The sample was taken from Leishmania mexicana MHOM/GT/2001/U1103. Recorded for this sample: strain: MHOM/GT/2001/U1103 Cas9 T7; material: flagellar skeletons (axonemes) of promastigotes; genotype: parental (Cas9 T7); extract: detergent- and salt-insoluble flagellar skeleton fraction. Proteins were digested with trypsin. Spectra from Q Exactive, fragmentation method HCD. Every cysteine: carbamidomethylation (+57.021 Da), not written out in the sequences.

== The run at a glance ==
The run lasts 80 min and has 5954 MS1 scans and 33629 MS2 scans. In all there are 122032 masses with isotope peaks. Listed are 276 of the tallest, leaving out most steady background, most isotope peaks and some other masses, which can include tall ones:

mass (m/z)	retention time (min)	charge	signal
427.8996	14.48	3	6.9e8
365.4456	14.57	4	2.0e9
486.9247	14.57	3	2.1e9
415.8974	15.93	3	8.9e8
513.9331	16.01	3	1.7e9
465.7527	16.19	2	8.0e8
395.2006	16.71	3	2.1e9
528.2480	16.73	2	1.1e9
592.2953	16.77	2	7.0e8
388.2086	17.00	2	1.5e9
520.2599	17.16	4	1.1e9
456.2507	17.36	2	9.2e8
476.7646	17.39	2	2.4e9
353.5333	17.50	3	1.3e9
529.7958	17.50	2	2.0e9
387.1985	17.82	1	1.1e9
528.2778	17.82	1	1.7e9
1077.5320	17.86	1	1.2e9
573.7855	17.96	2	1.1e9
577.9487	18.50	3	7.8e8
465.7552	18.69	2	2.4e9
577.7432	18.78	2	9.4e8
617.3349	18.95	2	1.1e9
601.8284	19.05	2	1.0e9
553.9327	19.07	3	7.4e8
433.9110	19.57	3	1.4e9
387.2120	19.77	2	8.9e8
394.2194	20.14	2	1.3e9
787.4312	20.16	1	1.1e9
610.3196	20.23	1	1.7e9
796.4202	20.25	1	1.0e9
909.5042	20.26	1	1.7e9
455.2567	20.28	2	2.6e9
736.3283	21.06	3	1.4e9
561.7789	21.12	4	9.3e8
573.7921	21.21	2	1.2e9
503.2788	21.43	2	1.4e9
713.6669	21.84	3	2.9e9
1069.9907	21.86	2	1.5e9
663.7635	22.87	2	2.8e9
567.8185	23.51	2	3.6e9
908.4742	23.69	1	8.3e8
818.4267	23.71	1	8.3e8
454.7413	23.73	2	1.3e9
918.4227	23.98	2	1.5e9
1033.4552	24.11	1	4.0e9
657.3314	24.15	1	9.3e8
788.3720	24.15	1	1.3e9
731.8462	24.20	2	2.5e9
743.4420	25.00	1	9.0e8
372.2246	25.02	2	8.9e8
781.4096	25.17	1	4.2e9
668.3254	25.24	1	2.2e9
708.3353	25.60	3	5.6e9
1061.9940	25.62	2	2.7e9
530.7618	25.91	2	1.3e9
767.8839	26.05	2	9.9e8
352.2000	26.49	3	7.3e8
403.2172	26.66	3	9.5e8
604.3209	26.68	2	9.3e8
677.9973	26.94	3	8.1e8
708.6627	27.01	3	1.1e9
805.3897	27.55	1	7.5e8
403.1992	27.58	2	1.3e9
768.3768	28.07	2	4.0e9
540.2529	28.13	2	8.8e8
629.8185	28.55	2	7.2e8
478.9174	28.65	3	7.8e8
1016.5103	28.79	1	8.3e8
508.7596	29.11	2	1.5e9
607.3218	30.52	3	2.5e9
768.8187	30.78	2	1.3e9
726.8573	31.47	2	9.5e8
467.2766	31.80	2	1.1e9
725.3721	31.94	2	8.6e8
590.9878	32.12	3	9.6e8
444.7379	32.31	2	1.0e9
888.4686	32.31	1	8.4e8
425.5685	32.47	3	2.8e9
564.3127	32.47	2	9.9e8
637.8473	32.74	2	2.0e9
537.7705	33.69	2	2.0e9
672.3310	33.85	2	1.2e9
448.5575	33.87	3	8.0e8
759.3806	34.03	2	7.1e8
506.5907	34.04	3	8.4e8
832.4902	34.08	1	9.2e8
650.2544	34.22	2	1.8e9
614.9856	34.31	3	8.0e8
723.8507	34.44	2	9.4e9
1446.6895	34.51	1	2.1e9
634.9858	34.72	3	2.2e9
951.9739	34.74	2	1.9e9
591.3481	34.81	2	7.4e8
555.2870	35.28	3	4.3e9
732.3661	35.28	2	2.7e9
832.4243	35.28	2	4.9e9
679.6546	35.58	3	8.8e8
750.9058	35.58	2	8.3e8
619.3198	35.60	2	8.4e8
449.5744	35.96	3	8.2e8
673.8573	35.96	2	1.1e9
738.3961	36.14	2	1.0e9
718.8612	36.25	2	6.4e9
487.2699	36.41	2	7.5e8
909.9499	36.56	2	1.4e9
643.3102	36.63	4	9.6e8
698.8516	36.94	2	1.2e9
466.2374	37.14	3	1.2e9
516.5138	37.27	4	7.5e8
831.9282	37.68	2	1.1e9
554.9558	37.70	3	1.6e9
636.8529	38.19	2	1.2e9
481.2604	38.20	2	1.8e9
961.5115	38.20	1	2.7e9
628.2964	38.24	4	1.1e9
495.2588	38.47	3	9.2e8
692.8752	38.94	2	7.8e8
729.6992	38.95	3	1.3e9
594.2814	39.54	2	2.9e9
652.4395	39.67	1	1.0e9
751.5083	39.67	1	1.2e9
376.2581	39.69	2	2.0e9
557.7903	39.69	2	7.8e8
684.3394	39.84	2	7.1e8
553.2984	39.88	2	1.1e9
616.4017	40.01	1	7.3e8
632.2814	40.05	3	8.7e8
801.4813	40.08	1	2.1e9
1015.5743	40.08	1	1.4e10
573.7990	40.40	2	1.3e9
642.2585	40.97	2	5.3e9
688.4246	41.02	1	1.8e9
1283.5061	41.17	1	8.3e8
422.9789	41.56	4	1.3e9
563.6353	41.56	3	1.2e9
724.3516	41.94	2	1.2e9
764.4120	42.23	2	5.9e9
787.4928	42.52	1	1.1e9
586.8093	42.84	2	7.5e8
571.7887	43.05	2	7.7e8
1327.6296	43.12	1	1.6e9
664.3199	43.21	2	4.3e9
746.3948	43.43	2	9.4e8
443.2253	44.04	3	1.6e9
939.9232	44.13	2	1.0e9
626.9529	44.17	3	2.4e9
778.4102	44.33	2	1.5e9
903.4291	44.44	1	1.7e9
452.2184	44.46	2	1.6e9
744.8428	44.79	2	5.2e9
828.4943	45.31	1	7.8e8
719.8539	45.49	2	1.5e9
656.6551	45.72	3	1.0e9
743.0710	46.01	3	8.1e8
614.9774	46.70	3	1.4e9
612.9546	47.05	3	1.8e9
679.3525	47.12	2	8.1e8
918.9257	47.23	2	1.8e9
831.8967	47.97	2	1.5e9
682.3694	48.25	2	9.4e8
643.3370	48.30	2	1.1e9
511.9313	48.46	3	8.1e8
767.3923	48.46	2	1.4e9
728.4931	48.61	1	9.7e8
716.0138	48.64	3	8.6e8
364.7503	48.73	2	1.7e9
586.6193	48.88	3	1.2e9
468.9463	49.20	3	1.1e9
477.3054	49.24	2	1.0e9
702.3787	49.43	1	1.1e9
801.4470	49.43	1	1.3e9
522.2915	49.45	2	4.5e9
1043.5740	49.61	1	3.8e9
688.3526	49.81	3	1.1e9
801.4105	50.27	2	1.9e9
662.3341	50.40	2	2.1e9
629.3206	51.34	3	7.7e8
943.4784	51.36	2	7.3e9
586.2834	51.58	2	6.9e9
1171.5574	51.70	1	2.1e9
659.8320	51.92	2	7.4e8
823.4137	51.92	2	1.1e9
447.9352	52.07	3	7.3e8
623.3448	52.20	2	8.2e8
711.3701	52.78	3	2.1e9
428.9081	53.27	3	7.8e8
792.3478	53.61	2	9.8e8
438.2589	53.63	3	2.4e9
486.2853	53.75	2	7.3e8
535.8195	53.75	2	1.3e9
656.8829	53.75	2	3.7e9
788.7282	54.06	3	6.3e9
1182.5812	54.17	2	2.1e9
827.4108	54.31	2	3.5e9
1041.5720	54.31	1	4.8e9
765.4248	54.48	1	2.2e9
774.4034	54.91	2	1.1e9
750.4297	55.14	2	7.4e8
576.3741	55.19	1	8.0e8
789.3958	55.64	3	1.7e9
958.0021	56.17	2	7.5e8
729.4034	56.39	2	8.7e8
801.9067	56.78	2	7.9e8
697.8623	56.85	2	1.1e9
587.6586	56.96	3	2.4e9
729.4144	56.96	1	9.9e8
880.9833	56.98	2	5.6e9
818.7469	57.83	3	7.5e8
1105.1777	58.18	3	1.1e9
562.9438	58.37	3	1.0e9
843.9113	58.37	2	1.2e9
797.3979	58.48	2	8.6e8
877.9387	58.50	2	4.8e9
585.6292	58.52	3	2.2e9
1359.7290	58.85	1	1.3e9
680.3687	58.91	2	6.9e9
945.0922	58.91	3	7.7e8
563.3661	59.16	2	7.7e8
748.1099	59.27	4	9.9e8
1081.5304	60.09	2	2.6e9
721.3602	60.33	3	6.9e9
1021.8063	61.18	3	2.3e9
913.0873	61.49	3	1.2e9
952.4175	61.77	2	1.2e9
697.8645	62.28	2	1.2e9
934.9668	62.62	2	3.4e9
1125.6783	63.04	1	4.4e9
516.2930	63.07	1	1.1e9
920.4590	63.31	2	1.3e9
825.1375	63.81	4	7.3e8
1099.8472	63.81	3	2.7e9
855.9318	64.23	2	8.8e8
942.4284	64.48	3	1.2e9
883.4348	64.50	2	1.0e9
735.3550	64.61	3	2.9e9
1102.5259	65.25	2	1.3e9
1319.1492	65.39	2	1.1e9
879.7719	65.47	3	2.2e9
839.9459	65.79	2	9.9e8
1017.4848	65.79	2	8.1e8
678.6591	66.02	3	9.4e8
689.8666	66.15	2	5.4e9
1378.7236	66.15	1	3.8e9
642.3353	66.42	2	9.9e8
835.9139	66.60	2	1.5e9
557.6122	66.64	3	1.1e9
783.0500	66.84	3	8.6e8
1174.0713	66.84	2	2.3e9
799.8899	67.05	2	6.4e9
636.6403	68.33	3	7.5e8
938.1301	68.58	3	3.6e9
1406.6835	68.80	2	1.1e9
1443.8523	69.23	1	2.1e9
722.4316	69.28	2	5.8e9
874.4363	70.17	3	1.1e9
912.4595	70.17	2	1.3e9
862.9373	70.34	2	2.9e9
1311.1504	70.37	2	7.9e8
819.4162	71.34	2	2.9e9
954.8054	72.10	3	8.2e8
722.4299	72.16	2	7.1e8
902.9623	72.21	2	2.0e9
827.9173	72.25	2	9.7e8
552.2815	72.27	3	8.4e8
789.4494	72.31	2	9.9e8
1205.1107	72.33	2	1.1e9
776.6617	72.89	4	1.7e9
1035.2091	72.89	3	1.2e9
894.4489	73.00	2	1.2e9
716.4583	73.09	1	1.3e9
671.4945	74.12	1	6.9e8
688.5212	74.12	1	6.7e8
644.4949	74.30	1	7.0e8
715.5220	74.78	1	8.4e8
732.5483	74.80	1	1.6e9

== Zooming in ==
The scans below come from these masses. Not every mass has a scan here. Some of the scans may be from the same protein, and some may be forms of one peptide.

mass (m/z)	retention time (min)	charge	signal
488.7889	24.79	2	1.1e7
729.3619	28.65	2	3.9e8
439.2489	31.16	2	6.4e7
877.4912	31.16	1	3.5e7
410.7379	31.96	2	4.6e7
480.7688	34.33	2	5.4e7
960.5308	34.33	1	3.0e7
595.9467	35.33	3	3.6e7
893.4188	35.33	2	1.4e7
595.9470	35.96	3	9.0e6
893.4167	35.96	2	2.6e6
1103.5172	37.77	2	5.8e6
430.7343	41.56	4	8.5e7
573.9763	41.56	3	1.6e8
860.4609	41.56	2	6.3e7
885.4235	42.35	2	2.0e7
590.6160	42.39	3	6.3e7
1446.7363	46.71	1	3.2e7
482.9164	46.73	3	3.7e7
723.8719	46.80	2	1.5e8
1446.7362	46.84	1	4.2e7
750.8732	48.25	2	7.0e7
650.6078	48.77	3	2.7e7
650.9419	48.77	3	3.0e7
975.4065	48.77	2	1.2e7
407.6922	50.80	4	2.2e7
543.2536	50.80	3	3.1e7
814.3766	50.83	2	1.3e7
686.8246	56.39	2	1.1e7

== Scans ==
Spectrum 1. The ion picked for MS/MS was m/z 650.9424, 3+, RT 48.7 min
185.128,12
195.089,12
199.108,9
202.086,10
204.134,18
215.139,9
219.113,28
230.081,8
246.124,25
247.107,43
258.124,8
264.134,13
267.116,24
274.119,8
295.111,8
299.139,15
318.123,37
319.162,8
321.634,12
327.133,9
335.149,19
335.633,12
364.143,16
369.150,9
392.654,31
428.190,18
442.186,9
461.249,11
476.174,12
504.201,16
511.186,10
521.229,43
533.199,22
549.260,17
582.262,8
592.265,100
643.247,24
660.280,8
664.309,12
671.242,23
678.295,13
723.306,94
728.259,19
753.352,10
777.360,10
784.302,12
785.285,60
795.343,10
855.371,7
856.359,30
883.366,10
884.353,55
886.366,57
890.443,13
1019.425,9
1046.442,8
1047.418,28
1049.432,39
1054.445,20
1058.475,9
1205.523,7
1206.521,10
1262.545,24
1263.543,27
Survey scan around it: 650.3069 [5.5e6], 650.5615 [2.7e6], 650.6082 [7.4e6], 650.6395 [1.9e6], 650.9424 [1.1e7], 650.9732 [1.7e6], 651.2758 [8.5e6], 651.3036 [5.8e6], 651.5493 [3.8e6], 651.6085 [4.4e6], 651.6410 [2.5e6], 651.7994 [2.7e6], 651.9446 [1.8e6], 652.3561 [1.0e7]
Explained peaks: 335.149 y2 | 521.229 y3 | 592.265 y4 | 723.306 y5 | 886.366 y6 | 1049.432 y7 | 1205.523 y9 | 1262.545 y10 | 318.123 y2-17 | 504.201 y3-17 | 274.119 b2-18 | 476.174 b4-18 | 533.199 b5-18 | 671.242 b6-17 | 335.633 b6-18^2 | 728.259 b7-17 | 364.143 b7-18^2 | 784.302 b8-18 | 785.285 b8-17 | 392.654 b8-18^2 | 883.366 b9-18 | 884.353 b9-17 | 442.186 b9-18^2 | 1047.418 b10-17 | 264.134 a2 | 195.089 internal GH | 258.124 internal AW | 267.116 internal YM-28 | 295.111 internal YM | 299.139 internal YY-28 | 327.133 internal YY | 1206.521 y9 isotope | 1263.543 y10 isotope
Suggested sequence: QYSDGHGGVYYMAWCR via the M+1 peak
How sure: high, 99%
Source protein: EF-hand domain-containing protein (LMXM_11_0810, E9ANM5)

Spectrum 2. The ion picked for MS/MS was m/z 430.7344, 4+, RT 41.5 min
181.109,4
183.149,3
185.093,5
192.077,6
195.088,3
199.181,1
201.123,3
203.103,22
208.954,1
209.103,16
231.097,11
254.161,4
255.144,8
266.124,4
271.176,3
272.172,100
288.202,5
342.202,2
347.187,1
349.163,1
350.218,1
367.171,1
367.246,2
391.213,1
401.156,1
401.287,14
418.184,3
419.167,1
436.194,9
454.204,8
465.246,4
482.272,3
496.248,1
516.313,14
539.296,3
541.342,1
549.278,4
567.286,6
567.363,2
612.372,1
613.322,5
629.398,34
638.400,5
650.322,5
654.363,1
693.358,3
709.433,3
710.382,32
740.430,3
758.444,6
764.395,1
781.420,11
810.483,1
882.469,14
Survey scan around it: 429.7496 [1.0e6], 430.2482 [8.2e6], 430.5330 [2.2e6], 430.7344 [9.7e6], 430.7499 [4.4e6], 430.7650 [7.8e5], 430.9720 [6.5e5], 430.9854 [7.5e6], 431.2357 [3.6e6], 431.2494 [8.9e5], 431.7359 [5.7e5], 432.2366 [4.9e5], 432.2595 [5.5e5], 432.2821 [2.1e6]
Explained peaks: 272.172 y2 | 209.103 b2 | 266.124 b3 | 367.171 b4 | 454.204 b5 | 567.286 b6 | 254.161 y2-18 | 255.144 y2-17 | 482.272 y4-18 | 349.163 b4-18 | 436.194 b5-18 | 549.278 b6-18 | 650.322 b7-18 | 764.395 b15-18^2 | 181.109 a2 | 539.296 a6 | 195.088 internal HG | 201.123 internal SL | 367.246 internal PLR | 710.382 internal PLRDLD
Suggested sequence: AHGTSLTAPLRDLDPR
How sure: fairly high, 90%
Source protein: EF-hand domain-containing protein (LMXM_11_0810, E9ANM5)
Probable co-eluting peptide: TELDIIR (2+), giving 231.097 b2 | 288.202 y2 | 401.287 y3 | 516.313 y4 | 629.398 y5 | 758.444 y6

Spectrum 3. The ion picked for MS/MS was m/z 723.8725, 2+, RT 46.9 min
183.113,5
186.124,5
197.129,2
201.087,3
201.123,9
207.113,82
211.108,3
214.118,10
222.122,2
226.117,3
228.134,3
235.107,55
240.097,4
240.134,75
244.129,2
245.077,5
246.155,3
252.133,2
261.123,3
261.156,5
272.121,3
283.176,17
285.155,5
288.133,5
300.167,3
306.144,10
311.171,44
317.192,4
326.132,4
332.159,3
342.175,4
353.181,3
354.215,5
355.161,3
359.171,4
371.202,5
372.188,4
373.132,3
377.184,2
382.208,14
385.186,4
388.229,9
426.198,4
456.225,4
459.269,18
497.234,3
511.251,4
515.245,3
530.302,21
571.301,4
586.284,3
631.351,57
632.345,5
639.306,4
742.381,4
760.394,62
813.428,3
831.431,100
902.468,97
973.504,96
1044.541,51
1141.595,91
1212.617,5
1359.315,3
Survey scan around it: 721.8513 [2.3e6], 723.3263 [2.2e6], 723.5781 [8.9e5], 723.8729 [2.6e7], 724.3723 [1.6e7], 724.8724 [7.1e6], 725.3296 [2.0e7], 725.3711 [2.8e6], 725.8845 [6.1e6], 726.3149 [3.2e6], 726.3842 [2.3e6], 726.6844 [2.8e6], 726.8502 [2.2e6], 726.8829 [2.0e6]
Explained peaks: 246.155 y2 | 317.192 y3 | 388.229 y4 | 459.269 y5 | 530.302 y6 | 631.351 y7 | 760.394 y8 | 831.431 y9 | 902.468 y10 | 973.504 y11 | 1044.541 y12 | 1141.595 y13 | 571.301 y13^2 | 235.107 b2 | 306.144 b3 | 300.167 y3-17 | 371.202 y4-17 | 742.381 y8-18 | 372.188 y8-17^2 | 288.133 b3-18 | 385.186 b4-18 | 456.225 b5-18 | 207.113 a2 | 201.087 internal AE | 214.118 internal AAA | 226.117 internal TAA-18 | 240.134 internal APA | 244.129 internal TAA | 272.121 internal AAE | 285.155 internal AAAA | 311.171 internal APAA | 382.208 internal PAAAA | 511.251 internal PAAAAE
Suggested sequence: SFAPAAAAETAAAAAR
How sure: high, 99%
Source protein: EF-hand domain-containing protein (LMXM_11_0810, E9ANM5)

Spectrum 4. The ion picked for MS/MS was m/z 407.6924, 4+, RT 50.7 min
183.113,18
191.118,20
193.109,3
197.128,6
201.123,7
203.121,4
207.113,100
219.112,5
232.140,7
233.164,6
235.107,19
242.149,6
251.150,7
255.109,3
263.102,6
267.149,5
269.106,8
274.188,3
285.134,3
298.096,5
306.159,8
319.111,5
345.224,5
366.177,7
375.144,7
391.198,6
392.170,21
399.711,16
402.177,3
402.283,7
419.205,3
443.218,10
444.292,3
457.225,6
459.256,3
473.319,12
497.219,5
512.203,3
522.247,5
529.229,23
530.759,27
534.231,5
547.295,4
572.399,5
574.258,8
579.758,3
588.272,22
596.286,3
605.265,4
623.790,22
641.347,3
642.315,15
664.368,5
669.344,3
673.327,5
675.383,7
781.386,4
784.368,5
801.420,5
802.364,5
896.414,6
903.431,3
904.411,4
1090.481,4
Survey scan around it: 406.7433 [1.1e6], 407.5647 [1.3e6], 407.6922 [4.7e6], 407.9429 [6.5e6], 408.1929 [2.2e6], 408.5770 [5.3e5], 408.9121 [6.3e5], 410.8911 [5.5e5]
Explained peaks: 232.140 y2 | 392.170 y3 | 529.229 y4 | 642.315 y5 | 399.711 y6^2 | 457.225 y7^2 | 530.759 y8^2 | 588.272 y9^2 | 623.790 y10^2 | 235.107 b2 | 375.144 y3-17 | 512.203 y4-17 | 781.386 y6-17 | 391.198 y6-17^2 | 896.414 y7-17 | 522.247 y8-17^2 | 579.758 y9-17^2 | 207.113 a2 | 191.118 internal FA-28 | 219.112 internal FA | 251.150 internal LH | 263.102 internal DF | 298.096 internal HC | 419.205 internal FDR | 534.231 internal DFDR
Suggested sequence: SFFADFDRLHCGR
How sure: high, 99%
Source protein: EF-hand domain-containing protein (LMXM_11_0810, E9ANM5)
Probable co-eluting peptide: EVDLHMVEVMHMR (4+), giving 306.159 y2 | 443.218 y3 | 574.258 y4 | 673.327 y5 | 802.364 y6

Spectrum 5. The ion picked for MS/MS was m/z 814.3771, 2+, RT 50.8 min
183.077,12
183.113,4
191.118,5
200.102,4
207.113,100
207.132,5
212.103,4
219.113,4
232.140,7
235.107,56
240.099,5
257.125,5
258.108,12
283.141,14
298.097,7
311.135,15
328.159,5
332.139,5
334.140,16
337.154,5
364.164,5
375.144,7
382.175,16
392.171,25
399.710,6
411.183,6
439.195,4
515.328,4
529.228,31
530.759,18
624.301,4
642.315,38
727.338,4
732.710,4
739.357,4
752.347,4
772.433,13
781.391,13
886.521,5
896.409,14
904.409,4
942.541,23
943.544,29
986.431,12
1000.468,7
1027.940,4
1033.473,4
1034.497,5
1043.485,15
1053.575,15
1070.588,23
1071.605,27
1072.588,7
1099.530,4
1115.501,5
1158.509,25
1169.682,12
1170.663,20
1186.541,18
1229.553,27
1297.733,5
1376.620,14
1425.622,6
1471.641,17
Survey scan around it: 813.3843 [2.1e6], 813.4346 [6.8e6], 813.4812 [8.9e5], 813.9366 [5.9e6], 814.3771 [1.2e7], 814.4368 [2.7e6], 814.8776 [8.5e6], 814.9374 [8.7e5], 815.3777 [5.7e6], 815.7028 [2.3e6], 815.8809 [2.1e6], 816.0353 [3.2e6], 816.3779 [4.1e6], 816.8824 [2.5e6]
Same neutral mass as scan 4, in a different charge state and at about the same time. Recurring here: scan 4's b2, y2, y3, y4, y5, y6^2 and y8^2.
Explained peaks: 232.140 y2 | 392.171 y3 | 529.228 y4 | 642.315 y5 | 399.710 y6^2 | 530.759 y8^2 | 235.107 b2 | 382.175 b3 | 986.431 b8 | 1099.530 b9 | 375.144 y3-17 | 781.391 y6-17 | 896.409 y7-17 | 1043.485 y8-17 | 1158.509 y9-17 | 1229.553 y10-17 | 1376.620 y11-17 | 364.164 b3-18 | 207.113 a2 | 191.118 internal FA-28 | 219.113 internal FA | 298.097 internal HC | 334.140 internal FAD | 411.183 internal LHC
Suggested sequence: SFFADFDRLHCGR
How sure: high, 99%
Source protein: EF-hand domain-containing protein (LMXM_11_0810, E9ANM5)
Probable co-eluting peptide: EAGAQVQGLQEVLQR (2+), giving 258.108 b3 | 515.328 y4 | 772.433 y6 | 942.541 y8 | 1070.588 y9

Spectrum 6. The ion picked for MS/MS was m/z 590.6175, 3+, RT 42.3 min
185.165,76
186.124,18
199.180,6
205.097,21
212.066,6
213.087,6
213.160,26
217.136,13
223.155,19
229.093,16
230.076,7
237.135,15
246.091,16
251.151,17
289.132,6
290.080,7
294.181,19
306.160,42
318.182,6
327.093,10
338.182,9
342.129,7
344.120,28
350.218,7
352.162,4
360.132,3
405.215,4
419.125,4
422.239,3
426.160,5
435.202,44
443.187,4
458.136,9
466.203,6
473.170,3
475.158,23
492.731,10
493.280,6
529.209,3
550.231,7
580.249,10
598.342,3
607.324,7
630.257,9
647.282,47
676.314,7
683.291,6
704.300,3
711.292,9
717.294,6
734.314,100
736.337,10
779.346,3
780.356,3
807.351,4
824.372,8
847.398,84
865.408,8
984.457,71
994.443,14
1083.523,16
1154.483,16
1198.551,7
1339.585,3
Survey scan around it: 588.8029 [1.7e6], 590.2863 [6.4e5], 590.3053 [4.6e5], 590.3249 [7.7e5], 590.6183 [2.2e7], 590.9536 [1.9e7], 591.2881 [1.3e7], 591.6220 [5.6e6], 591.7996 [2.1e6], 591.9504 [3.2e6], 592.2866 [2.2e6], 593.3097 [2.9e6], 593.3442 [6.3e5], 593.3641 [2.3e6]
Explained peaks: 306.160 y2 | 435.202 y3 | 550.231 y4 | 647.282 y5 | 734.314 y6 | 847.398 y7 | 984.457 y8 | 492.731 y8^2 | 1083.523 y9 | 1198.551 y10 | 779.346 y13^2 | 213.160 b2 | 289.132 y2-17 | 630.257 y5-17 | 717.294 y6-17 | 185.165 a2 | 213.087 internal PD | 223.155 internal HL-28 | 229.093 internal NN | 230.076 internal ND | 237.135 internal VH | 246.091 internal MN | 251.151 internal HL | 338.182 internal HLS | 342.129 internal PDE | 344.120 internal NND | 350.218 internal VHL | 352.162 internal DVH | 360.132 internal MNN | 443.187 internal NNDV | 466.203 internal NDVH | 473.170 internal PDEM | 475.158 internal MNND
Suggested sequence: VLMNNDVHLSPDEMR
How sure: high, 99%
Source protein: EF-hand domain-containing protein (LMXM_11_0810, E9ANM5)
Probable co-eluting peptide: FGLIGKCEEENAQFK (3+), giving 205.097 b2 | 294.181 y2 | 318.182 b3 | 422.239 y3 | 493.280 y4 | 607.324 y5 | 865.408 y7 | 994.443 y8 | 1154.483 y9

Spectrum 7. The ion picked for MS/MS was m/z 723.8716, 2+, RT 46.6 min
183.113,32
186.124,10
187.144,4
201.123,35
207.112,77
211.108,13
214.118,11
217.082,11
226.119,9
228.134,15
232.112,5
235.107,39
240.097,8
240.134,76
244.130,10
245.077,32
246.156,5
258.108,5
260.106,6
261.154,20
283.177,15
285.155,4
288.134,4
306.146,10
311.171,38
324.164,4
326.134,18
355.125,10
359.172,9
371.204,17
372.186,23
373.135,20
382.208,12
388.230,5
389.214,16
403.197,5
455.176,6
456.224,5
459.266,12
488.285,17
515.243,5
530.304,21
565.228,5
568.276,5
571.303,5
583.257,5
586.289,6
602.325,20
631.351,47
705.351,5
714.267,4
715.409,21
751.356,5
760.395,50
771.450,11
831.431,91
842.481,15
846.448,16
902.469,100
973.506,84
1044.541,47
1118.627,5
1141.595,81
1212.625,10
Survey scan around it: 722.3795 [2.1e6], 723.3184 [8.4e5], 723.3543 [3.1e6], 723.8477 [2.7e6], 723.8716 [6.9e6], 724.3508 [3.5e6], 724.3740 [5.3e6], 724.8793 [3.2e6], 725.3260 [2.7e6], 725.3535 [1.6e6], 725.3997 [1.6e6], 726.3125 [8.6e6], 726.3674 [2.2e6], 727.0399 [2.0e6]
The same precursor as scan 3 and at about the same time. The peaks in common include scan 3's y7, y8, y9, y10, y11, y12, y13 and y13^2.
Explained peaks: 246.156 y2 | 388.230 y4 | 459.266 y5 | 530.304 y6 | 631.351 y7 | 760.395 y8 | 831.431 y9 | 902.469 y10 | 973.506 y11 | 1044.541 y12 | 1141.595 y13 | 571.303 y13^2 | 1212.625 y14 | 235.107 b2 | 306.146 b3 | 403.197 b4 | 371.204 y4-17 | 372.186 y8-17^2 | 288.134 b3-18 | 456.224 b5-18 | 207.112 a2 | 214.118 internal AAA | 226.119 internal TAA-18 | 240.134 internal APA | 244.130 internal TAA | 285.155 internal AAAA | 311.171 internal APAA | 382.208 internal PAAAA
Suggested sequence: SFAPAAAAETAAAAAR
How sure: high, 99%
Source protein: EF-hand domain-containing protein (LMXM_11_0810, E9ANM5)
Probable co-eluting peptide: EVDEQMLNVQNK (2+), giving 261.154 y2 | 389.214 y3 | 488.285 y4 | 602.325 y5 | 715.409 y6 | 846.448 y7

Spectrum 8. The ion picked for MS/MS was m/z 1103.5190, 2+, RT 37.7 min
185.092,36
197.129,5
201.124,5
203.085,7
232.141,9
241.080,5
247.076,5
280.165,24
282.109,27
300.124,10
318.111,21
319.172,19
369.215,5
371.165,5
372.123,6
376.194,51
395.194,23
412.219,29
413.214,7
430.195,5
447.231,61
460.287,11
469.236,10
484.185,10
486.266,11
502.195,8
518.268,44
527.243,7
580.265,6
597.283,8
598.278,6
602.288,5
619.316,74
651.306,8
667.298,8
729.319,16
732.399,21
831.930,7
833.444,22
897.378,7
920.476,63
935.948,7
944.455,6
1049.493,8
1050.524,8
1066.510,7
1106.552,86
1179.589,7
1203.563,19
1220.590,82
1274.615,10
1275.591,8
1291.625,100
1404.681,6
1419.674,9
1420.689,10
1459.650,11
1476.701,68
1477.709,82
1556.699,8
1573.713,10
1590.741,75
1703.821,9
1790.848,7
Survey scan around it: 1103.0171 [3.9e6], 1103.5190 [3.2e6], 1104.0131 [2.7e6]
Explained peaks: 232.141 y2 | 319.172 y3 | 376.194 y4 | 447.231 y5 | 518.268 y6 | 619.316 y7 | 732.399 y8 | 833.444 y9 | 920.476 y10 | 1106.552 y12 | 1220.590 y13 | 1291.625 y14 | 1419.674 y15 | 1476.701 y16 | 1590.741 y17 | 1703.821 y18 | 1790.848 y19 | 944.455 y20^2 | 203.085 b2 | 318.111 b3 | 502.195 b5 | 729.319 b7 | 602.288 y7-17 | 1203.563 y13-17 | 1573.713 y17-17 | 935.948 y20-17^2 | 484.185 b5-18 | 897.378 b9-17 | 185.092 internal PS | 201.124 internal SL | 247.076 internal MD | 371.165 internal NGQA | 412.219 internal PSLN | 413.214 internal LNGQ | 469.236 internal PSLNG | 1420.689 y15 isotope | 1477.709 y16 isotope
Suggested sequence: AMDPSLNGQANGESTLTAAGSGR via the M+1 peak
How sure: high, 99%
Source protein: EF-hand domain-containing protein (LMXM_11_0810, E9ANM5)

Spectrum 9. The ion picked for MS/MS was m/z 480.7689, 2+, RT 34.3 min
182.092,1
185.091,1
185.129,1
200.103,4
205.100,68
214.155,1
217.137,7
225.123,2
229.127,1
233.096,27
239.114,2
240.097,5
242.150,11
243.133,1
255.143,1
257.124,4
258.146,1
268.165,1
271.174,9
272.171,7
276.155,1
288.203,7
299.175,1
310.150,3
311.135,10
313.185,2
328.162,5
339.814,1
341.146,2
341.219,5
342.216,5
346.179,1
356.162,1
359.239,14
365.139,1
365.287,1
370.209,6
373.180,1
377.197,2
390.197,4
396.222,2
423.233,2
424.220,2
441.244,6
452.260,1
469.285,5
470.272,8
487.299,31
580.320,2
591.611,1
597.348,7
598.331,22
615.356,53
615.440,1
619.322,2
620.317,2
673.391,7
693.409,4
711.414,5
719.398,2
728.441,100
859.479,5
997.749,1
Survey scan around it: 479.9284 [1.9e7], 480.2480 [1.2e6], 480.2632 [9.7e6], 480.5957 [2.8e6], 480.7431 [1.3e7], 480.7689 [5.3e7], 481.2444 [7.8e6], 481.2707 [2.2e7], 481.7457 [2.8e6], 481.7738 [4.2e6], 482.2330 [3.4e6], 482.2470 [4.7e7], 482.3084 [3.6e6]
Explained peaks: 288.203 y2 | 359.239 y3 | 487.299 y4 | 615.356 y5 | 728.441 y6 | 859.479 y7 | 233.096 b2 | 346.179 b3 | 271.174 y2-17 | 342.216 y3-17 | 469.285 y4-18 | 470.272 y4-17 | 598.331 y5-17 | 711.414 y6-17 | 205.100 a2 | 185.129 internal AI | 200.103 internal QA | 214.155 internal LQ-28 | 229.127 internal QQ-28 | 242.150 internal LQ | 257.124 internal QQ | 313.185 internal QAI | 328.162 internal QQA | 370.209 internal LQQ | 441.244 internal LQQA
Suggested sequence: TMLQQAIR
How sure: high, 99%
Source protein: EF-hand domain-containing protein (LMXM_11_0810, E9ANM5)

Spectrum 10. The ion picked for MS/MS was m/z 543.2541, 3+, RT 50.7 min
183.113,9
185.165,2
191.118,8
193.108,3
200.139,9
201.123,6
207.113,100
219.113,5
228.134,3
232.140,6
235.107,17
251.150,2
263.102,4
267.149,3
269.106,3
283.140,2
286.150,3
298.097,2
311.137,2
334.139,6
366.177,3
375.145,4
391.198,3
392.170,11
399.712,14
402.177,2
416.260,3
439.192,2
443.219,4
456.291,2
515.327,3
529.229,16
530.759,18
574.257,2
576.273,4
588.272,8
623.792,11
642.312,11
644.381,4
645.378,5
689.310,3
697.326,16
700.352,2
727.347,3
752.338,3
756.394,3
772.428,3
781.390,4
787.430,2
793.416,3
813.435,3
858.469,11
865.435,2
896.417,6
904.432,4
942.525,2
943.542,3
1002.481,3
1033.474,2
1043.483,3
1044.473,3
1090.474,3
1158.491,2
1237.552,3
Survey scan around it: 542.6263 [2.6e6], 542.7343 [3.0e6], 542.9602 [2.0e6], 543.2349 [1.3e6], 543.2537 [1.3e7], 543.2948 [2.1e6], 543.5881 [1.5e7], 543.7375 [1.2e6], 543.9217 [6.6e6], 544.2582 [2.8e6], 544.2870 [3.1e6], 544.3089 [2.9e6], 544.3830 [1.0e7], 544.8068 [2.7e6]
Same neutral mass as scan 4, at another charge and at about the same time. Recurring here: that scan's y2, y3, y4, y5, y6^2, y8^2, y9^2 and y10^2.
Explained peaks: 232.140 y2 | 392.170 y3 | 529.229 y4 | 642.312 y5 | 399.712 y6^2 | 530.759 y8^2 | 588.272 y9^2 | 623.792 y10^2 | 697.326 y11^2 | 235.107 b2 | 375.145 y3-17 | 781.390 y6-17 | 391.198 y6-17^2 | 896.417 y7-17 | 1043.483 y8-17 | 207.113 a2 | 191.118 internal FA-28 | 219.113 internal FA | 251.150 internal LH | 263.102 internal DF | 298.097 internal HC | 334.139 internal FAD
Suggested sequence: SFFADFDRLHCGR
How sure: high, 99%
Source protein: EF-hand domain-containing protein (LMXM_11_0810, E9ANM5)

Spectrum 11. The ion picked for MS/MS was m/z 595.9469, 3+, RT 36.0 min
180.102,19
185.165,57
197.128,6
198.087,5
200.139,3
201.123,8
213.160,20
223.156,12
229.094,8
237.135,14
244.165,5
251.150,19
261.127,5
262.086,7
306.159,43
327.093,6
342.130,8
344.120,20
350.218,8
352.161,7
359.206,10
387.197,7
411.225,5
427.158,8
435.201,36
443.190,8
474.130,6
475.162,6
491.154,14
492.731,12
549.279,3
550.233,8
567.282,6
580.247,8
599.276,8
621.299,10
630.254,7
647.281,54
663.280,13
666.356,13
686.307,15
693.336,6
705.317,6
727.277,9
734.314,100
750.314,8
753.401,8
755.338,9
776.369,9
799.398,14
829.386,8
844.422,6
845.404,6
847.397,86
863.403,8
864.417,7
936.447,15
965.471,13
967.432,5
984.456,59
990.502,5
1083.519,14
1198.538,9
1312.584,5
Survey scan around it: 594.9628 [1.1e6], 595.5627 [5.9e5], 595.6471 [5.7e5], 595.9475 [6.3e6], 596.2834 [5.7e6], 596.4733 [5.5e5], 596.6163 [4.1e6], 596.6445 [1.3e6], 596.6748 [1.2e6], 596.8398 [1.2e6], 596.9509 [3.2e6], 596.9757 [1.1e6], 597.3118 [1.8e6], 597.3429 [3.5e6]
Compared with scan 6, this peptide measures about 15.99 Da heavier. Shared peaks include that scan's y3, y4, y5, y6, y7, y8, y8^2 and y9.
Explained peaks: 306.159 y2 | 435.201 y3 | 550.233 y4 | 647.281 y5 | 734.314 y6 | 847.397 y7 | 984.456 y8 | 492.731 y8^2 | 1083.519 y9 | 1312.584 y11 | 213.160 b2 | 630.254 y5-17 | 829.386 y7-18 | 967.432 y8-17 | 185.165 a2 | 201.123 internal LS | 223.156 internal HL-28 | 229.094 internal NN | 237.135 internal VH | 251.150 internal HL | 261.127 internal LM(+15.99) | 262.086 internal M(+15.99)N | 342.130 internal PDE | 344.120 internal NND | 350.218 internal VHL | 352.161 internal DVH | 443.190 internal NNDV | 491.154 internal M(+15.99)NND
Suggested sequence: VLM(+15.99)NNDVHLSPDEMR
How sure: high, 99%
Source protein: EF-hand domain-containing protein (LMXM_11_0810, E9ANM5)

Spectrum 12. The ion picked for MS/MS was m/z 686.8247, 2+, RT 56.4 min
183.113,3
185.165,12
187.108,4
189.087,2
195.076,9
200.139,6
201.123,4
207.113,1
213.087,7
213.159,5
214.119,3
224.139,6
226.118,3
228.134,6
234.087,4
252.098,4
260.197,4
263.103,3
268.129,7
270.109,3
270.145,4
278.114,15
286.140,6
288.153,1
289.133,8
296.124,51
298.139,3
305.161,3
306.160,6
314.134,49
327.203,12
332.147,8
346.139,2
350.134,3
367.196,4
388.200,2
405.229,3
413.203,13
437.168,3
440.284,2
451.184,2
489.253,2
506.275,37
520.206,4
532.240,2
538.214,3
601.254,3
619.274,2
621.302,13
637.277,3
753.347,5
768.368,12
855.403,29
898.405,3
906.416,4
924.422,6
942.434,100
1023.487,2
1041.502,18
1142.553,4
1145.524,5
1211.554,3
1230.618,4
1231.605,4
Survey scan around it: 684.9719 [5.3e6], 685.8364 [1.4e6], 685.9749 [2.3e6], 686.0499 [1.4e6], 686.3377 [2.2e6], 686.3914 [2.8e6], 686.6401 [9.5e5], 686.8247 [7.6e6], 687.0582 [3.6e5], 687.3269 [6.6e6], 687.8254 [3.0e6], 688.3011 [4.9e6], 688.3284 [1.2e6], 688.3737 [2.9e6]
Explained peaks: 306.160 y2 | 405.229 y3 | 506.275 y4 | 621.302 y5 | 768.368 y6 | 855.403 y7 | 942.434 y8 | 1041.502 y9 | 1142.553 y10 | 332.147 b3 | 289.133 y2-17 | 388.200 y3-17 | 489.253 y4-17 | 924.422 y8-18 | 1023.487 y9-18 | 213.087 b2-18 | 314.134 b3-18 | 413.203 b4-18 | 183.113 internal TV-18 | 187.108 internal VS | 189.087 internal ST | 201.123 internal TV | 263.103 internal FD | 270.145 internal STV-18 | 288.153 internal STV | 350.134 internal SFD | 437.168 internal SSFD | 451.184 internal SFDT
Suggested sequence: (+42.01)-TSTVSSFDTVMR
How sure: high, 99%
Source protein: EF-hand domain-containing protein (LMXM_11_0810, E9ANM5)

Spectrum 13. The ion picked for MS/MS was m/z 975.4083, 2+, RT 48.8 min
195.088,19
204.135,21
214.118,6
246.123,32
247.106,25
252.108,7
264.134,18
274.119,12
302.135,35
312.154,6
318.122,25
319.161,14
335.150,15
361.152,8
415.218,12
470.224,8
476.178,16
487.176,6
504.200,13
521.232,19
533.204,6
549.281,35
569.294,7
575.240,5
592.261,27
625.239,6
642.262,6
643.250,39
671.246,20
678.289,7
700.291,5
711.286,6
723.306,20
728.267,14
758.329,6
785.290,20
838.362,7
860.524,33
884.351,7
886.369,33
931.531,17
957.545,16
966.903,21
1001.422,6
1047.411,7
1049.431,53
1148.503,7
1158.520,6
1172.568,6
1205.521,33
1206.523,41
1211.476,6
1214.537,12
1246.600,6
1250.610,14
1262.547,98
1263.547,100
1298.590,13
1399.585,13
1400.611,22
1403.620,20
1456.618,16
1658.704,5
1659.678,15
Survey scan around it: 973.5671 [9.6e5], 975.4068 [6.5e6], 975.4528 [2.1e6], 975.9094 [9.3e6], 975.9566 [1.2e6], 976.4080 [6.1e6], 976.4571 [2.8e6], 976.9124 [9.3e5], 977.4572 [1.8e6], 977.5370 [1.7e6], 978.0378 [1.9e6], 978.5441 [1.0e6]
Explained peaks: 335.150 y2 | 521.232 y3 | 592.261 y4 | 723.306 y5 | 886.369 y6 | 1049.431 y7 | 1148.503 y8 | 1205.521 y9 | 1262.547 y10 | 1399.585 y11 | 1456.618 y12 | 1658.704 y14 | 318.122 y2-17 | 504.200 y3-17 | 575.240 y4-17 | 274.119 b2-18 | 361.152 b3-18 | 476.178 b4-18 | 533.204 b5-18 | 671.246 b6-17 | 728.267 b7-17 | 785.290 b8-17 | 884.351 b9-17 | 1047.411 b10-17 | 264.134 a2 | 966.903 p-17^2 | 195.088 internal GH | 214.118 internal GGV | 252.108 internal GHG | 1206.523 y9 isotope | 1263.547 y10 isotope
Suggested sequence: QYSDGHGGVYYMAWCR
How sure: high, 99%
Source protein: EF-hand domain-containing protein (LMXM_11_0810, E9ANM5)

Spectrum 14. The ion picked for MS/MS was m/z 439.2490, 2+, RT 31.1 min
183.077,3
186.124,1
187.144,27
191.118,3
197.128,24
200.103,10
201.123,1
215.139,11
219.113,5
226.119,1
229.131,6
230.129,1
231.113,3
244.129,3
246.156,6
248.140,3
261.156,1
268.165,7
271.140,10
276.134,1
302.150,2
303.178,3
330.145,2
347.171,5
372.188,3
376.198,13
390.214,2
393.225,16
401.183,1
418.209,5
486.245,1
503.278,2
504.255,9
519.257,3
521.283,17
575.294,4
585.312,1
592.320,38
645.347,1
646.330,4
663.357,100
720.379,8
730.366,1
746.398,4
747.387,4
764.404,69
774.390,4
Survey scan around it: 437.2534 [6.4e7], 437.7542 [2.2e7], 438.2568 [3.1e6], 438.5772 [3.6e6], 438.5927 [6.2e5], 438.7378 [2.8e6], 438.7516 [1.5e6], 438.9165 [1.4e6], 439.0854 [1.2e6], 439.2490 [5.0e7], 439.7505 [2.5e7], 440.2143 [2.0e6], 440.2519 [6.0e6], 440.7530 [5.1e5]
Explained peaks: 246.156 y2 | 393.225 y3 | 521.283 y4 | 592.320 y5 | 663.357 y6 | 764.404 y7 | 215.139 b2 | 229.131 y2-17 | 376.198 y3-17 | 504.255 y4-17 | 575.294 y5-17 | 646.330 y6-17 | 746.398 y7-18 | 197.128 b2-18 | 268.165 b3-18 | 187.144 a2 | 191.118 internal FA-28 | 200.103 internal AQ | 219.113 internal FA | 226.119 internal TAA-18 | 244.129 internal TAA | 248.140 internal QF-28 | 271.140 internal AAQ | 276.134 internal QF | 347.171 internal AQF | 372.188 internal TAAQ | 418.209 internal AAQF
Suggested sequence: ITAAQFAR
How sure: high, 99%
Source protein: EF-hand domain-containing protein (LMXM_11_0810, E9ANM5)

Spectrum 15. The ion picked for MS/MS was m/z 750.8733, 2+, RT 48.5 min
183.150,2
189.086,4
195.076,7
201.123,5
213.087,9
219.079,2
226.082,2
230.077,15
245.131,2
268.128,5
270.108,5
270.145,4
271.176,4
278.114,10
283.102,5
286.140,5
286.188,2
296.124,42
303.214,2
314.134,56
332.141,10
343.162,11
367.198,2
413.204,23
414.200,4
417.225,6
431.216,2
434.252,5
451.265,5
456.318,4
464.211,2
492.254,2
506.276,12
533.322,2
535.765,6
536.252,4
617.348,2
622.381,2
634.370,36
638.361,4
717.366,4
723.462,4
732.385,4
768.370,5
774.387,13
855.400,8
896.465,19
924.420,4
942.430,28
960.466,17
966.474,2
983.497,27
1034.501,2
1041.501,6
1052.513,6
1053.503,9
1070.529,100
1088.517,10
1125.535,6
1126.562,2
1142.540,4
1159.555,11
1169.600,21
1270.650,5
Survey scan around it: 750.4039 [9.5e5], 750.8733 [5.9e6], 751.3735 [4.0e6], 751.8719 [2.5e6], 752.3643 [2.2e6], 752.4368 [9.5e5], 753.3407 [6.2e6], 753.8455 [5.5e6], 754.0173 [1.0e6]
Against scan 12, this peptide measures about 128.10 Da heavier. Shared peaks include that scan's b3. Shifted by that mass: scan 12's y2 to 434.252 (y3 here), y3 to 533.322 (y4 here), y4 to 634.370 (y5 here), y6 to 896.465 (y7 here), y7 to 983.497 (y8 here).
Explained peaks: 303.214 y2 | 434.252 y3 | 533.322 y4 | 634.370 y5 | 896.465 y7 | 983.497 y8 | 492.254 y8^2 | 1070.529 y9 | 535.765 y9^2 | 1169.600 y10 | 1270.650 y11 | 332.141 b3 | 431.216 b4 | 286.188 y2-17 | 417.225 y3-17 | 617.348 y5-17 | 966.474 y8-17 | 1052.513 y9-18 | 1053.503 y9-17 | 213.087 b2-18 | 314.134 b3-18 | 413.204 b4-18 | 189.086 internal ST | 201.123 internal TV
Suggested sequence: (+42.01)-TSTVSSFDTVMRK
How sure: high, 99%
Source protein: EF-hand domain-containing protein (LMXM_11_0810, E9ANM5)

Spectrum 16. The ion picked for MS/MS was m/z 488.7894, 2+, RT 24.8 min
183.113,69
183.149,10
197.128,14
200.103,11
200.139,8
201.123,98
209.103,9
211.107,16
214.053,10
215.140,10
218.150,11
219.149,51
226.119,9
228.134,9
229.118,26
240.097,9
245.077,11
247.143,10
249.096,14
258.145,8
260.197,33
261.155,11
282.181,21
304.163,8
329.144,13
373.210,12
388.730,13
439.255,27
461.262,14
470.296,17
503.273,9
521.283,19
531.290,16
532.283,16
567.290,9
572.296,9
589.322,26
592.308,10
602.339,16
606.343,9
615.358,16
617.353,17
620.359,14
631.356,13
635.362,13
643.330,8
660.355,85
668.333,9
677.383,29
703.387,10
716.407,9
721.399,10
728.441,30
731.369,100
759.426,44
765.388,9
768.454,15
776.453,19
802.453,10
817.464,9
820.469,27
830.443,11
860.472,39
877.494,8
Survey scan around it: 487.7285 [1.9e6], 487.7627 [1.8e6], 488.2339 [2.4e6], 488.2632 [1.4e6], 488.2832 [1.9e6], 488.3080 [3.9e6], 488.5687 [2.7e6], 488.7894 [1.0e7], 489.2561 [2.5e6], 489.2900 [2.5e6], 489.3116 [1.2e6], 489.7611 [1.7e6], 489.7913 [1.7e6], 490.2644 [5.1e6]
Explained peaks: 606.343 y4 | 677.383 y5 | 776.453 y6 | 388.730 y6^2 | 877.494 y7 | 439.255 y7^2 | 201.123 b2 | 802.453 b7 | 461.262 y3-17 | 589.322 y4-17 | 660.355 y5-17 | 759.426 y6-17 | 860.472 y7-17 | 183.113 b2-18 | 282.181 b3-18 | 200.103 internal AQ | 503.273 internal AQFR
Suggested sequence: VTVAQFRR
How sure: high, 99%
Source protein: EF-hand domain-containing protein (LMXM_11_0810, E9ANM5)

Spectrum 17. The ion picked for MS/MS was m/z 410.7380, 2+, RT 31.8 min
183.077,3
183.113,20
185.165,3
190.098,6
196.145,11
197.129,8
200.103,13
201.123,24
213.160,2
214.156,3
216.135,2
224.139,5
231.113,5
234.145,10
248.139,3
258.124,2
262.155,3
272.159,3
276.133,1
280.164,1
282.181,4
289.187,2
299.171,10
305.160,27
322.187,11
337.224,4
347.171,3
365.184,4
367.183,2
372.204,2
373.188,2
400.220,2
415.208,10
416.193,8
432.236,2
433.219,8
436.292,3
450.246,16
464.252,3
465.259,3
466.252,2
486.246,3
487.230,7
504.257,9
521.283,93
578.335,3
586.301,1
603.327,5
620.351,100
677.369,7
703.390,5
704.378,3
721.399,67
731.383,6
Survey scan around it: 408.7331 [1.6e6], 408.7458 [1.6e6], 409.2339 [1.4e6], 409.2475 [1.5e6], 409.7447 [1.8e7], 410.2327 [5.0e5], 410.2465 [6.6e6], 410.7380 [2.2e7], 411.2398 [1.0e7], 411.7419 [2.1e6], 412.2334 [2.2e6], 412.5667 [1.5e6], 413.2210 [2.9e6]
Compared with scan 16, this peptide measures about 156.10 Da lighter. Recurring here: scan 16's b2. Shifted by that mass: that scan's y4 to 450.246 (y3 here), y5 to 521.283 (y4 here), y6 to 620.351 (y5 here), y7 to 721.399 (y6 here).
Explained peaks: 322.187 y2 | 450.246 y3 | 521.283 y4 | 620.351 y5 | 721.399 y6 | 201.123 b2 | 305.160 y2-17 | 432.236 y3-18 | 433.219 y3-17 | 504.257 y4-17 | 603.327 y5-17 | 703.390 y6-18 | 704.378 y6-17 | 183.113 b2-18 | 282.181 b3-18 | 200.103 internal AQ | 248.139 internal QF-28 | 272.159 internal TVA | 276.133 internal QF | 299.171 internal VAQ | 347.171 internal AQF | 400.220 internal TVAQ
Suggested sequence: VTVAQFR
How sure: high, 99%
Source protein: EF-hand domain-containing protein (LMXM_11_0810, E9ANM5)

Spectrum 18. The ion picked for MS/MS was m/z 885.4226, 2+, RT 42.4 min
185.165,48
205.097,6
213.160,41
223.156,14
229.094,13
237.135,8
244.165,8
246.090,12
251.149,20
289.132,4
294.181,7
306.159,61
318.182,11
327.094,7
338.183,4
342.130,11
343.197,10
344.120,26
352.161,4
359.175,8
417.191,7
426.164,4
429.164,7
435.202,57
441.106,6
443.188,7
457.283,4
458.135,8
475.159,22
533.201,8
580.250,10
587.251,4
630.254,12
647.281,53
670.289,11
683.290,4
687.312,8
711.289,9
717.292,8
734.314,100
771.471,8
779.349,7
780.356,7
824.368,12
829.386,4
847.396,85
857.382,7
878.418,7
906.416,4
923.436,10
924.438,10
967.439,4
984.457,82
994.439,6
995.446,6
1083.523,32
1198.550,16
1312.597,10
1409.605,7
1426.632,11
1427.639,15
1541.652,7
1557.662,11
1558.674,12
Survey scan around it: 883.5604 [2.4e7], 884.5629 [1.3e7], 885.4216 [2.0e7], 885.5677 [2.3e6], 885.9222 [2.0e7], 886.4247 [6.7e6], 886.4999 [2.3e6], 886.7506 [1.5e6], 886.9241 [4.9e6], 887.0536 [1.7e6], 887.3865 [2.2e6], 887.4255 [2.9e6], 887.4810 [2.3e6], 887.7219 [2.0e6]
The same neutral mass as scan 6, at another charge and at about the same time. Shared peaks include that scan's y3, y5, y6, y7, y8, y9, y10 and y13^2.
Explained peaks: 306.159 y2 | 435.202 y3 | 647.281 y5 | 734.314 y6 | 847.396 y7 | 984.457 y8 | 1083.523 y9 | 1198.550 y10 | 1312.597 y11 | 1426.632 y12 | 779.349 y13^2 | 213.160 b2 | 687.312 b6 | 923.436 b8 | 289.132 y2-17 | 417.191 y3-18 | 533.201 y4-17 | 630.254 y5-17 | 717.292 y6-17 | 829.386 y7-18 | 1409.605 y12-17 | 670.289 b6-17 | 906.416 b8-17 | 185.165 a2 | 223.156 internal HL-28 | 229.094 internal NN | 237.135 internal VH | 246.090 internal MN | 251.149 internal HL | 338.183 internal HLS | 342.130 internal PDE | 344.120 internal NND | 352.161 internal DVH | 359.175 internal LMN | 429.164 internal SPDE | 443.188 internal NNDV | 475.159 internal MNND | 924.438 b8 isotope | 1427.639 y12 isotope
Suggested sequence: VLMNNDVHLSPDEMR
How sure: high, 99%
Source protein: EF-hand domain-containing protein (LMXM_11_0810, E9ANM5)

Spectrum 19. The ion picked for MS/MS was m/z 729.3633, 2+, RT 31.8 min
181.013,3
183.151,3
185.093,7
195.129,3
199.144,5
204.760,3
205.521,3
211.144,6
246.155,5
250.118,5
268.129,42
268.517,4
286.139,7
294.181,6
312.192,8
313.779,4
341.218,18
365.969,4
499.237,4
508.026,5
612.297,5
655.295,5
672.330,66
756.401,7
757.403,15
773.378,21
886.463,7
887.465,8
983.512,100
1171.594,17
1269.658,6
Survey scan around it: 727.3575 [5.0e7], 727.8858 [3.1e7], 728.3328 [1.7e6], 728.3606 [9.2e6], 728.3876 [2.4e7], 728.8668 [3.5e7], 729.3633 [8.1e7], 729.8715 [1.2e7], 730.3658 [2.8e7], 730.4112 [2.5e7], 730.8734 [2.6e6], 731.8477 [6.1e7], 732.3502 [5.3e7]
Explained peaks: 246.155 y2 | 672.330 y6 | 773.378 y7 | 886.463 y8 | 983.512 y9 | 1171.594 y11 | 286.139 b3 | 268.129 b3-18 | 183.151 internal PL-28 | 185.093 internal PS | 211.144 internal PL | 294.181 internal TPL-18 | 312.192 internal TPL | 887.465 y8 isotope
Suggested sequence: STPSTPLTPAEEAR via the M+1 peak
How sure: fairly high, 85%
Next best: another sequence or form [very low, 15%]
Source protein: EF-hand domain-containing protein (LMXM_11_0810, E9ANM5)

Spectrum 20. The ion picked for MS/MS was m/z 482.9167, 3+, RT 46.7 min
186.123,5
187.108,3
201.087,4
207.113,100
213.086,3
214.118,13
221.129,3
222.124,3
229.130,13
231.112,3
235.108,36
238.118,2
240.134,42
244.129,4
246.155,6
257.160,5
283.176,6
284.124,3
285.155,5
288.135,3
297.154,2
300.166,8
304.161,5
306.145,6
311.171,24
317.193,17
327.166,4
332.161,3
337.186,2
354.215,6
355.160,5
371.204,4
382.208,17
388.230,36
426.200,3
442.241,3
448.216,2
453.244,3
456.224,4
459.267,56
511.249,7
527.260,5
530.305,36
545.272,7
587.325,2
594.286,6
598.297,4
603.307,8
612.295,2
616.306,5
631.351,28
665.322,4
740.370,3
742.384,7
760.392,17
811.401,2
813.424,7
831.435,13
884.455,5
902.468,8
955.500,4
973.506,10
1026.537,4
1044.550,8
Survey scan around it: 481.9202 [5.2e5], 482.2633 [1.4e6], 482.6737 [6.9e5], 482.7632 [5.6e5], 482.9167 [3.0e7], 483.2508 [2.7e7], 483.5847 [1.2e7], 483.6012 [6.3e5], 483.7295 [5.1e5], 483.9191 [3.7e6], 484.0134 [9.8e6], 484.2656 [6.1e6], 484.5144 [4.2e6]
The same neutral mass as scan 7, in a different charge state and at about the same time. The peaks in common include scan 7's y5, y6, y7, y8, y9, y10, y11 and y12.
Explained peaks: 246.155 y2 | 317.193 y3 | 388.230 y4 | 459.267 y5 | 530.305 y6 | 631.351 y7 | 760.392 y8 | 831.435 y9 | 902.468 y10 | 973.506 y11 | 1044.550 y12 | 235.108 b2 | 306.145 b3 | 545.272 b6 | 616.306 b7 | 229.130 y2-17 | 300.166 y3-17 | 371.204 y4-17 | 442.241 y5-17 | 742.384 y8-18 | 813.424 y9-18 | 884.455 y10-18 | 955.500 y11-18 | 1026.537 y12-18 | 288.135 b3-18 | 456.224 b5-18 | 527.260 b6-18 | 598.297 b7-18 | 207.113 a2 | 201.087 internal AE | 214.118 internal AAA | 240.134 internal APA | 244.129 internal TAA | 285.155 internal AAAA | 311.171 internal APAA | 382.208 internal PAAAA | 511.249 internal PAAAAE
Suggested sequence: SFAPAAAAETAAAAAR
How sure: high, 99%
Source protein: EF-hand domain-containing protein (LMXM_11_0810, E9ANM5)

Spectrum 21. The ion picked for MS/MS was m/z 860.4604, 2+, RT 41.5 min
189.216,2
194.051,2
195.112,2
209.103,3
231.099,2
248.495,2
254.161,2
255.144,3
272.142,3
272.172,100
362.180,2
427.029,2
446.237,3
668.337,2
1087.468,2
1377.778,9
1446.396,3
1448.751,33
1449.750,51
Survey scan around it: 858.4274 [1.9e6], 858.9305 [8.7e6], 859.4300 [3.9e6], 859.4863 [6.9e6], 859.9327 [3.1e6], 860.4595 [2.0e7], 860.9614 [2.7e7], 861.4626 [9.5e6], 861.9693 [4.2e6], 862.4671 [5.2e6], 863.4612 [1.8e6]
Explained peaks: 272.172 y2 | 209.103 b2 | 668.337 b7 | 1448.751 b14 | 254.161 y2-18 | 255.144 y2-17 | 1449.750 b14 isotope
Suggested sequence: AHGTSLTAPLRDLDPR
How sure: low, 60%
Next best: another sequence or form [low, 40%]
Source protein: EF-hand domain-containing protein (LMXM_11_0810, E9ANM5), if the peptide is right

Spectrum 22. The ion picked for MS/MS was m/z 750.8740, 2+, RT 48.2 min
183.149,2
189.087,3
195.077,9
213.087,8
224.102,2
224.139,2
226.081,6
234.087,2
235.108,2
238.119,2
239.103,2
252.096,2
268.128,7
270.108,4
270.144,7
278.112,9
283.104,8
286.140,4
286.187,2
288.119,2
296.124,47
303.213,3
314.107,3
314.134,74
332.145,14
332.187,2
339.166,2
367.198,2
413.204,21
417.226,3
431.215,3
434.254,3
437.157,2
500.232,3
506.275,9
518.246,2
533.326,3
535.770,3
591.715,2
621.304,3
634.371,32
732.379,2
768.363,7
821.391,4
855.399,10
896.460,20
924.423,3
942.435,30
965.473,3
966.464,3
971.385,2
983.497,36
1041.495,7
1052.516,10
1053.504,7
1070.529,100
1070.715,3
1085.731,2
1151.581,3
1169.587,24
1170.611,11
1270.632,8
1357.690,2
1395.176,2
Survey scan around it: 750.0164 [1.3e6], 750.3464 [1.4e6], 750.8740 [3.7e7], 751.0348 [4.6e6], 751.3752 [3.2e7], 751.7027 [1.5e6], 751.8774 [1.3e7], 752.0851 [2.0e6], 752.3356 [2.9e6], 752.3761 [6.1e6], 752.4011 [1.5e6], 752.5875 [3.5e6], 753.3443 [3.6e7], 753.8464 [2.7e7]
Same precursor as scan 15 and at about the same time. Recurring here: scan 15's y4, y5, y7, y8, y9, y9^2, y10 and y11.
Explained peaks: 303.213 y2 | 434.254 y3 | 533.326 y4 | 634.371 y5 | 896.460 y7 | 983.497 y8 | 1070.529 y9 | 535.770 y9^2 | 1169.587 y10 | 1270.632 y11 | 1357.690 y12 | 332.145 b3 | 431.215 b4 | 518.246 b5 | 286.187 y2-17 | 417.226 y3-17 | 732.379 y6-17 | 965.473 y8-18 | 966.464 y8-17 | 1052.516 y9-18 | 1053.504 y9-17 | 1151.581 y10-18 | 213.087 b2-18 | 314.134 b3-18 | 413.204 b4-18 | 500.232 b5-18 | 189.087 internal ST | 235.108 internal SF
Suggested sequence: (+42.01)-TSTVSSFDTVMRK
How sure: high, 99%
Source protein: EF-hand domain-containing protein (LMXM_11_0810, E9ANM5)

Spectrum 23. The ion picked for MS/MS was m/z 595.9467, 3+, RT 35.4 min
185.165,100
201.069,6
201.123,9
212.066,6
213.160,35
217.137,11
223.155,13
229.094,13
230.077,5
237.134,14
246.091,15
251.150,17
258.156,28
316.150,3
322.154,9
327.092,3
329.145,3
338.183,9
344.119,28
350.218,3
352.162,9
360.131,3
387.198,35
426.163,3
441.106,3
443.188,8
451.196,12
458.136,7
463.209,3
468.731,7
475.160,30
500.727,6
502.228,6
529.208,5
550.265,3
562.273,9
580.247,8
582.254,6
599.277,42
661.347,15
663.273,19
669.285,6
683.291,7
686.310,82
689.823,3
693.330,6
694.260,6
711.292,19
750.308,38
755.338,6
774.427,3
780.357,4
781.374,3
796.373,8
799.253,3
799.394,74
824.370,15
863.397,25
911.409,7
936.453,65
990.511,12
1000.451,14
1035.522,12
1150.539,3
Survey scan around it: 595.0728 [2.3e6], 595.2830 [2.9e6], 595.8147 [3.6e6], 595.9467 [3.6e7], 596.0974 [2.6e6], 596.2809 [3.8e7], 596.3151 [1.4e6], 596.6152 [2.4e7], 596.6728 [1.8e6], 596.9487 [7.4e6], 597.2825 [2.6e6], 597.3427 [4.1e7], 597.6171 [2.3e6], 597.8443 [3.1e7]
Relative to scan 6, this peptide measures about 15.99 Da heavier. Recurring here: that scan's b2. Moved by the same mass: that scan's y2 to 322.154, y3 to 451.196, y5 to 663.273, y6 to 750.308, y7 to 863.397.
Explained peaks: 322.154 y2 | 451.196 y3 | 663.273 y5 | 750.308 y6 | 863.397 y7 | 1000.451 y8 | 500.727 y8^2 | 550.265 y9^2 | 213.160 b2 | 562.273 b10^2 | 258.156 y2-64 | 387.198 y3-64 | 502.228 y4-64 | 599.277 y5-64 | 686.310 y6-64 | 799.394 y7-64 | 936.453 y8-64 | 468.731 y8-64^2 | 1035.522 y9-64 | 185.165 a2 | 329.145 internal NDV | 338.183 internal HLS | 344.119 internal NND | 350.218 internal VHL | 352.162 internal DVH | 360.131 internal MNN | 443.188 internal NNDV | 475.160 internal MNND
Suggested sequence: VLMNNDVHLSPDEM(+15.99)R
How sure: high, 99%
Source protein: EF-hand domain-containing protein (LMXM_11_0810, E9ANM5)

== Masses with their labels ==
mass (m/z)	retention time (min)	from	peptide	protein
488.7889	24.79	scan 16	VTVAQFRR	EF-hand domain-containing protein (E9ANM5)
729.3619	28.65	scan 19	STPSTPLTPAEEAR via the M+1 peak	EF-hand domain-containing protein (E9ANM5)
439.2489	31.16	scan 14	ITAAQFAR	EF-hand domain-containing protein (E9ANM5)
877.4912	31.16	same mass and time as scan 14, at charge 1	ITAAQFAR	EF-hand domain-containing protein (E9ANM5)
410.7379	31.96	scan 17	VTVAQFR	EF-hand domain-containing protein (E9ANM5)
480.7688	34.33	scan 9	TMLQQAIR	EF-hand domain-containing protein (E9ANM5)
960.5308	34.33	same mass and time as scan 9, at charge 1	TMLQQAIR	EF-hand domain-containing protein (E9ANM5)
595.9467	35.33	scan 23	VLMNNDVHLSPDEM(+15.99)R	EF-hand domain-containing protein (E9ANM5)
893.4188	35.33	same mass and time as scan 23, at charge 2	VLMNNDVHLSPDEM(+15.99)R	EF-hand domain-containing protein (E9ANM5)
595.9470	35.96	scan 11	VLM(+15.99)NNDVHLSPDEMR	EF-hand domain-containing protein (E9ANM5)
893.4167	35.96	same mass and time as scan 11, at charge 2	VLM(+15.99)NNDVHLSPDEMR	EF-hand domain-containing protein (E9ANM5)
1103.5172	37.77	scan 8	AMDPSLNGQANGESTLTAAGSGR via the M+1 peak	EF-hand domain-containing protein (E9ANM5)
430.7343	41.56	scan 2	AHGTSLTAPLRDLDPR	EF-hand domain-containing protein (E9ANM5)
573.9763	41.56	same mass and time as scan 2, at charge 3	AHGTSLTAPLRDLDPR	EF-hand domain-containing protein (E9ANM5)
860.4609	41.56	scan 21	AHGTSLTAPLRDLDPR (uncertain)	EF-hand domain-containing protein (E9ANM5), if the peptide is right
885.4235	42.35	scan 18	VLMNNDVHLSPDEMR	EF-hand domain-containing protein (E9ANM5)
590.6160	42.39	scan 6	VLMNNDVHLSPDEMR	EF-hand domain-containing protein (E9ANM5)
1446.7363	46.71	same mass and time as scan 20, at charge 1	SFAPAAAAETAAAAAR	EF-hand domain-containing protein (E9ANM5)
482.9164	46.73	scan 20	SFAPAAAAETAAAAAR	EF-hand domain-containing protein (E9ANM5)
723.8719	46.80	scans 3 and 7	SFAPAAAAETAAAAAR	EF-hand domain-containing protein (E9ANM5)
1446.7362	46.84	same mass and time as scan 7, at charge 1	SFAPAAAAETAAAAAR	EF-hand domain-containing protein (E9ANM5)
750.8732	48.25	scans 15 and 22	(+42.01)-TSTVSSFDTVMRK	EF-hand domain-containing protein (E9ANM5)
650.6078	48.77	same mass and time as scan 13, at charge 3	QYSDGHGGVYYMAWCR	EF-hand domain-containing protein (E9ANM5)
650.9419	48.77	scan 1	QYSDGHGGVYYMAWCR via the M+1 peak	EF-hand domain-containing protein (E9ANM5)
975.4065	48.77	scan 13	QYSDGHGGVYYMAWCR	EF-hand domain-containing protein (E9ANM5)
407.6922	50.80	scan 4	SFFADFDRLHCGR	EF-hand domain-containing protein (E9ANM5)
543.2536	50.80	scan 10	SFFADFDRLHCGR	EF-hand domain-containing protein (E9ANM5)
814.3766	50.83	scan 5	SFFADFDRLHCGR	EF-hand domain-containing protein (E9ANM5)
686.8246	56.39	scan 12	(+42.01)-TSTVSSFDTVMR	EF-hand domain-containing protein (E9ANM5)

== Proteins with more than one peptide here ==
- Scans 1, 2, 3, 4, 5, 6, 7, 8, 9, 10, 11, 12, 13, 14, 15, 16, 17, 18, 19, 20, 22 and 23: 13 peptides of EF-hand domain-containing protein (LMXM_11_0810, E9ANM5). These scans cover residues 2-14, 28-63, 68-83, 118-131, 137-160, 165-172 and 191-229 of its 974 residues. Scan 21 may belong here too.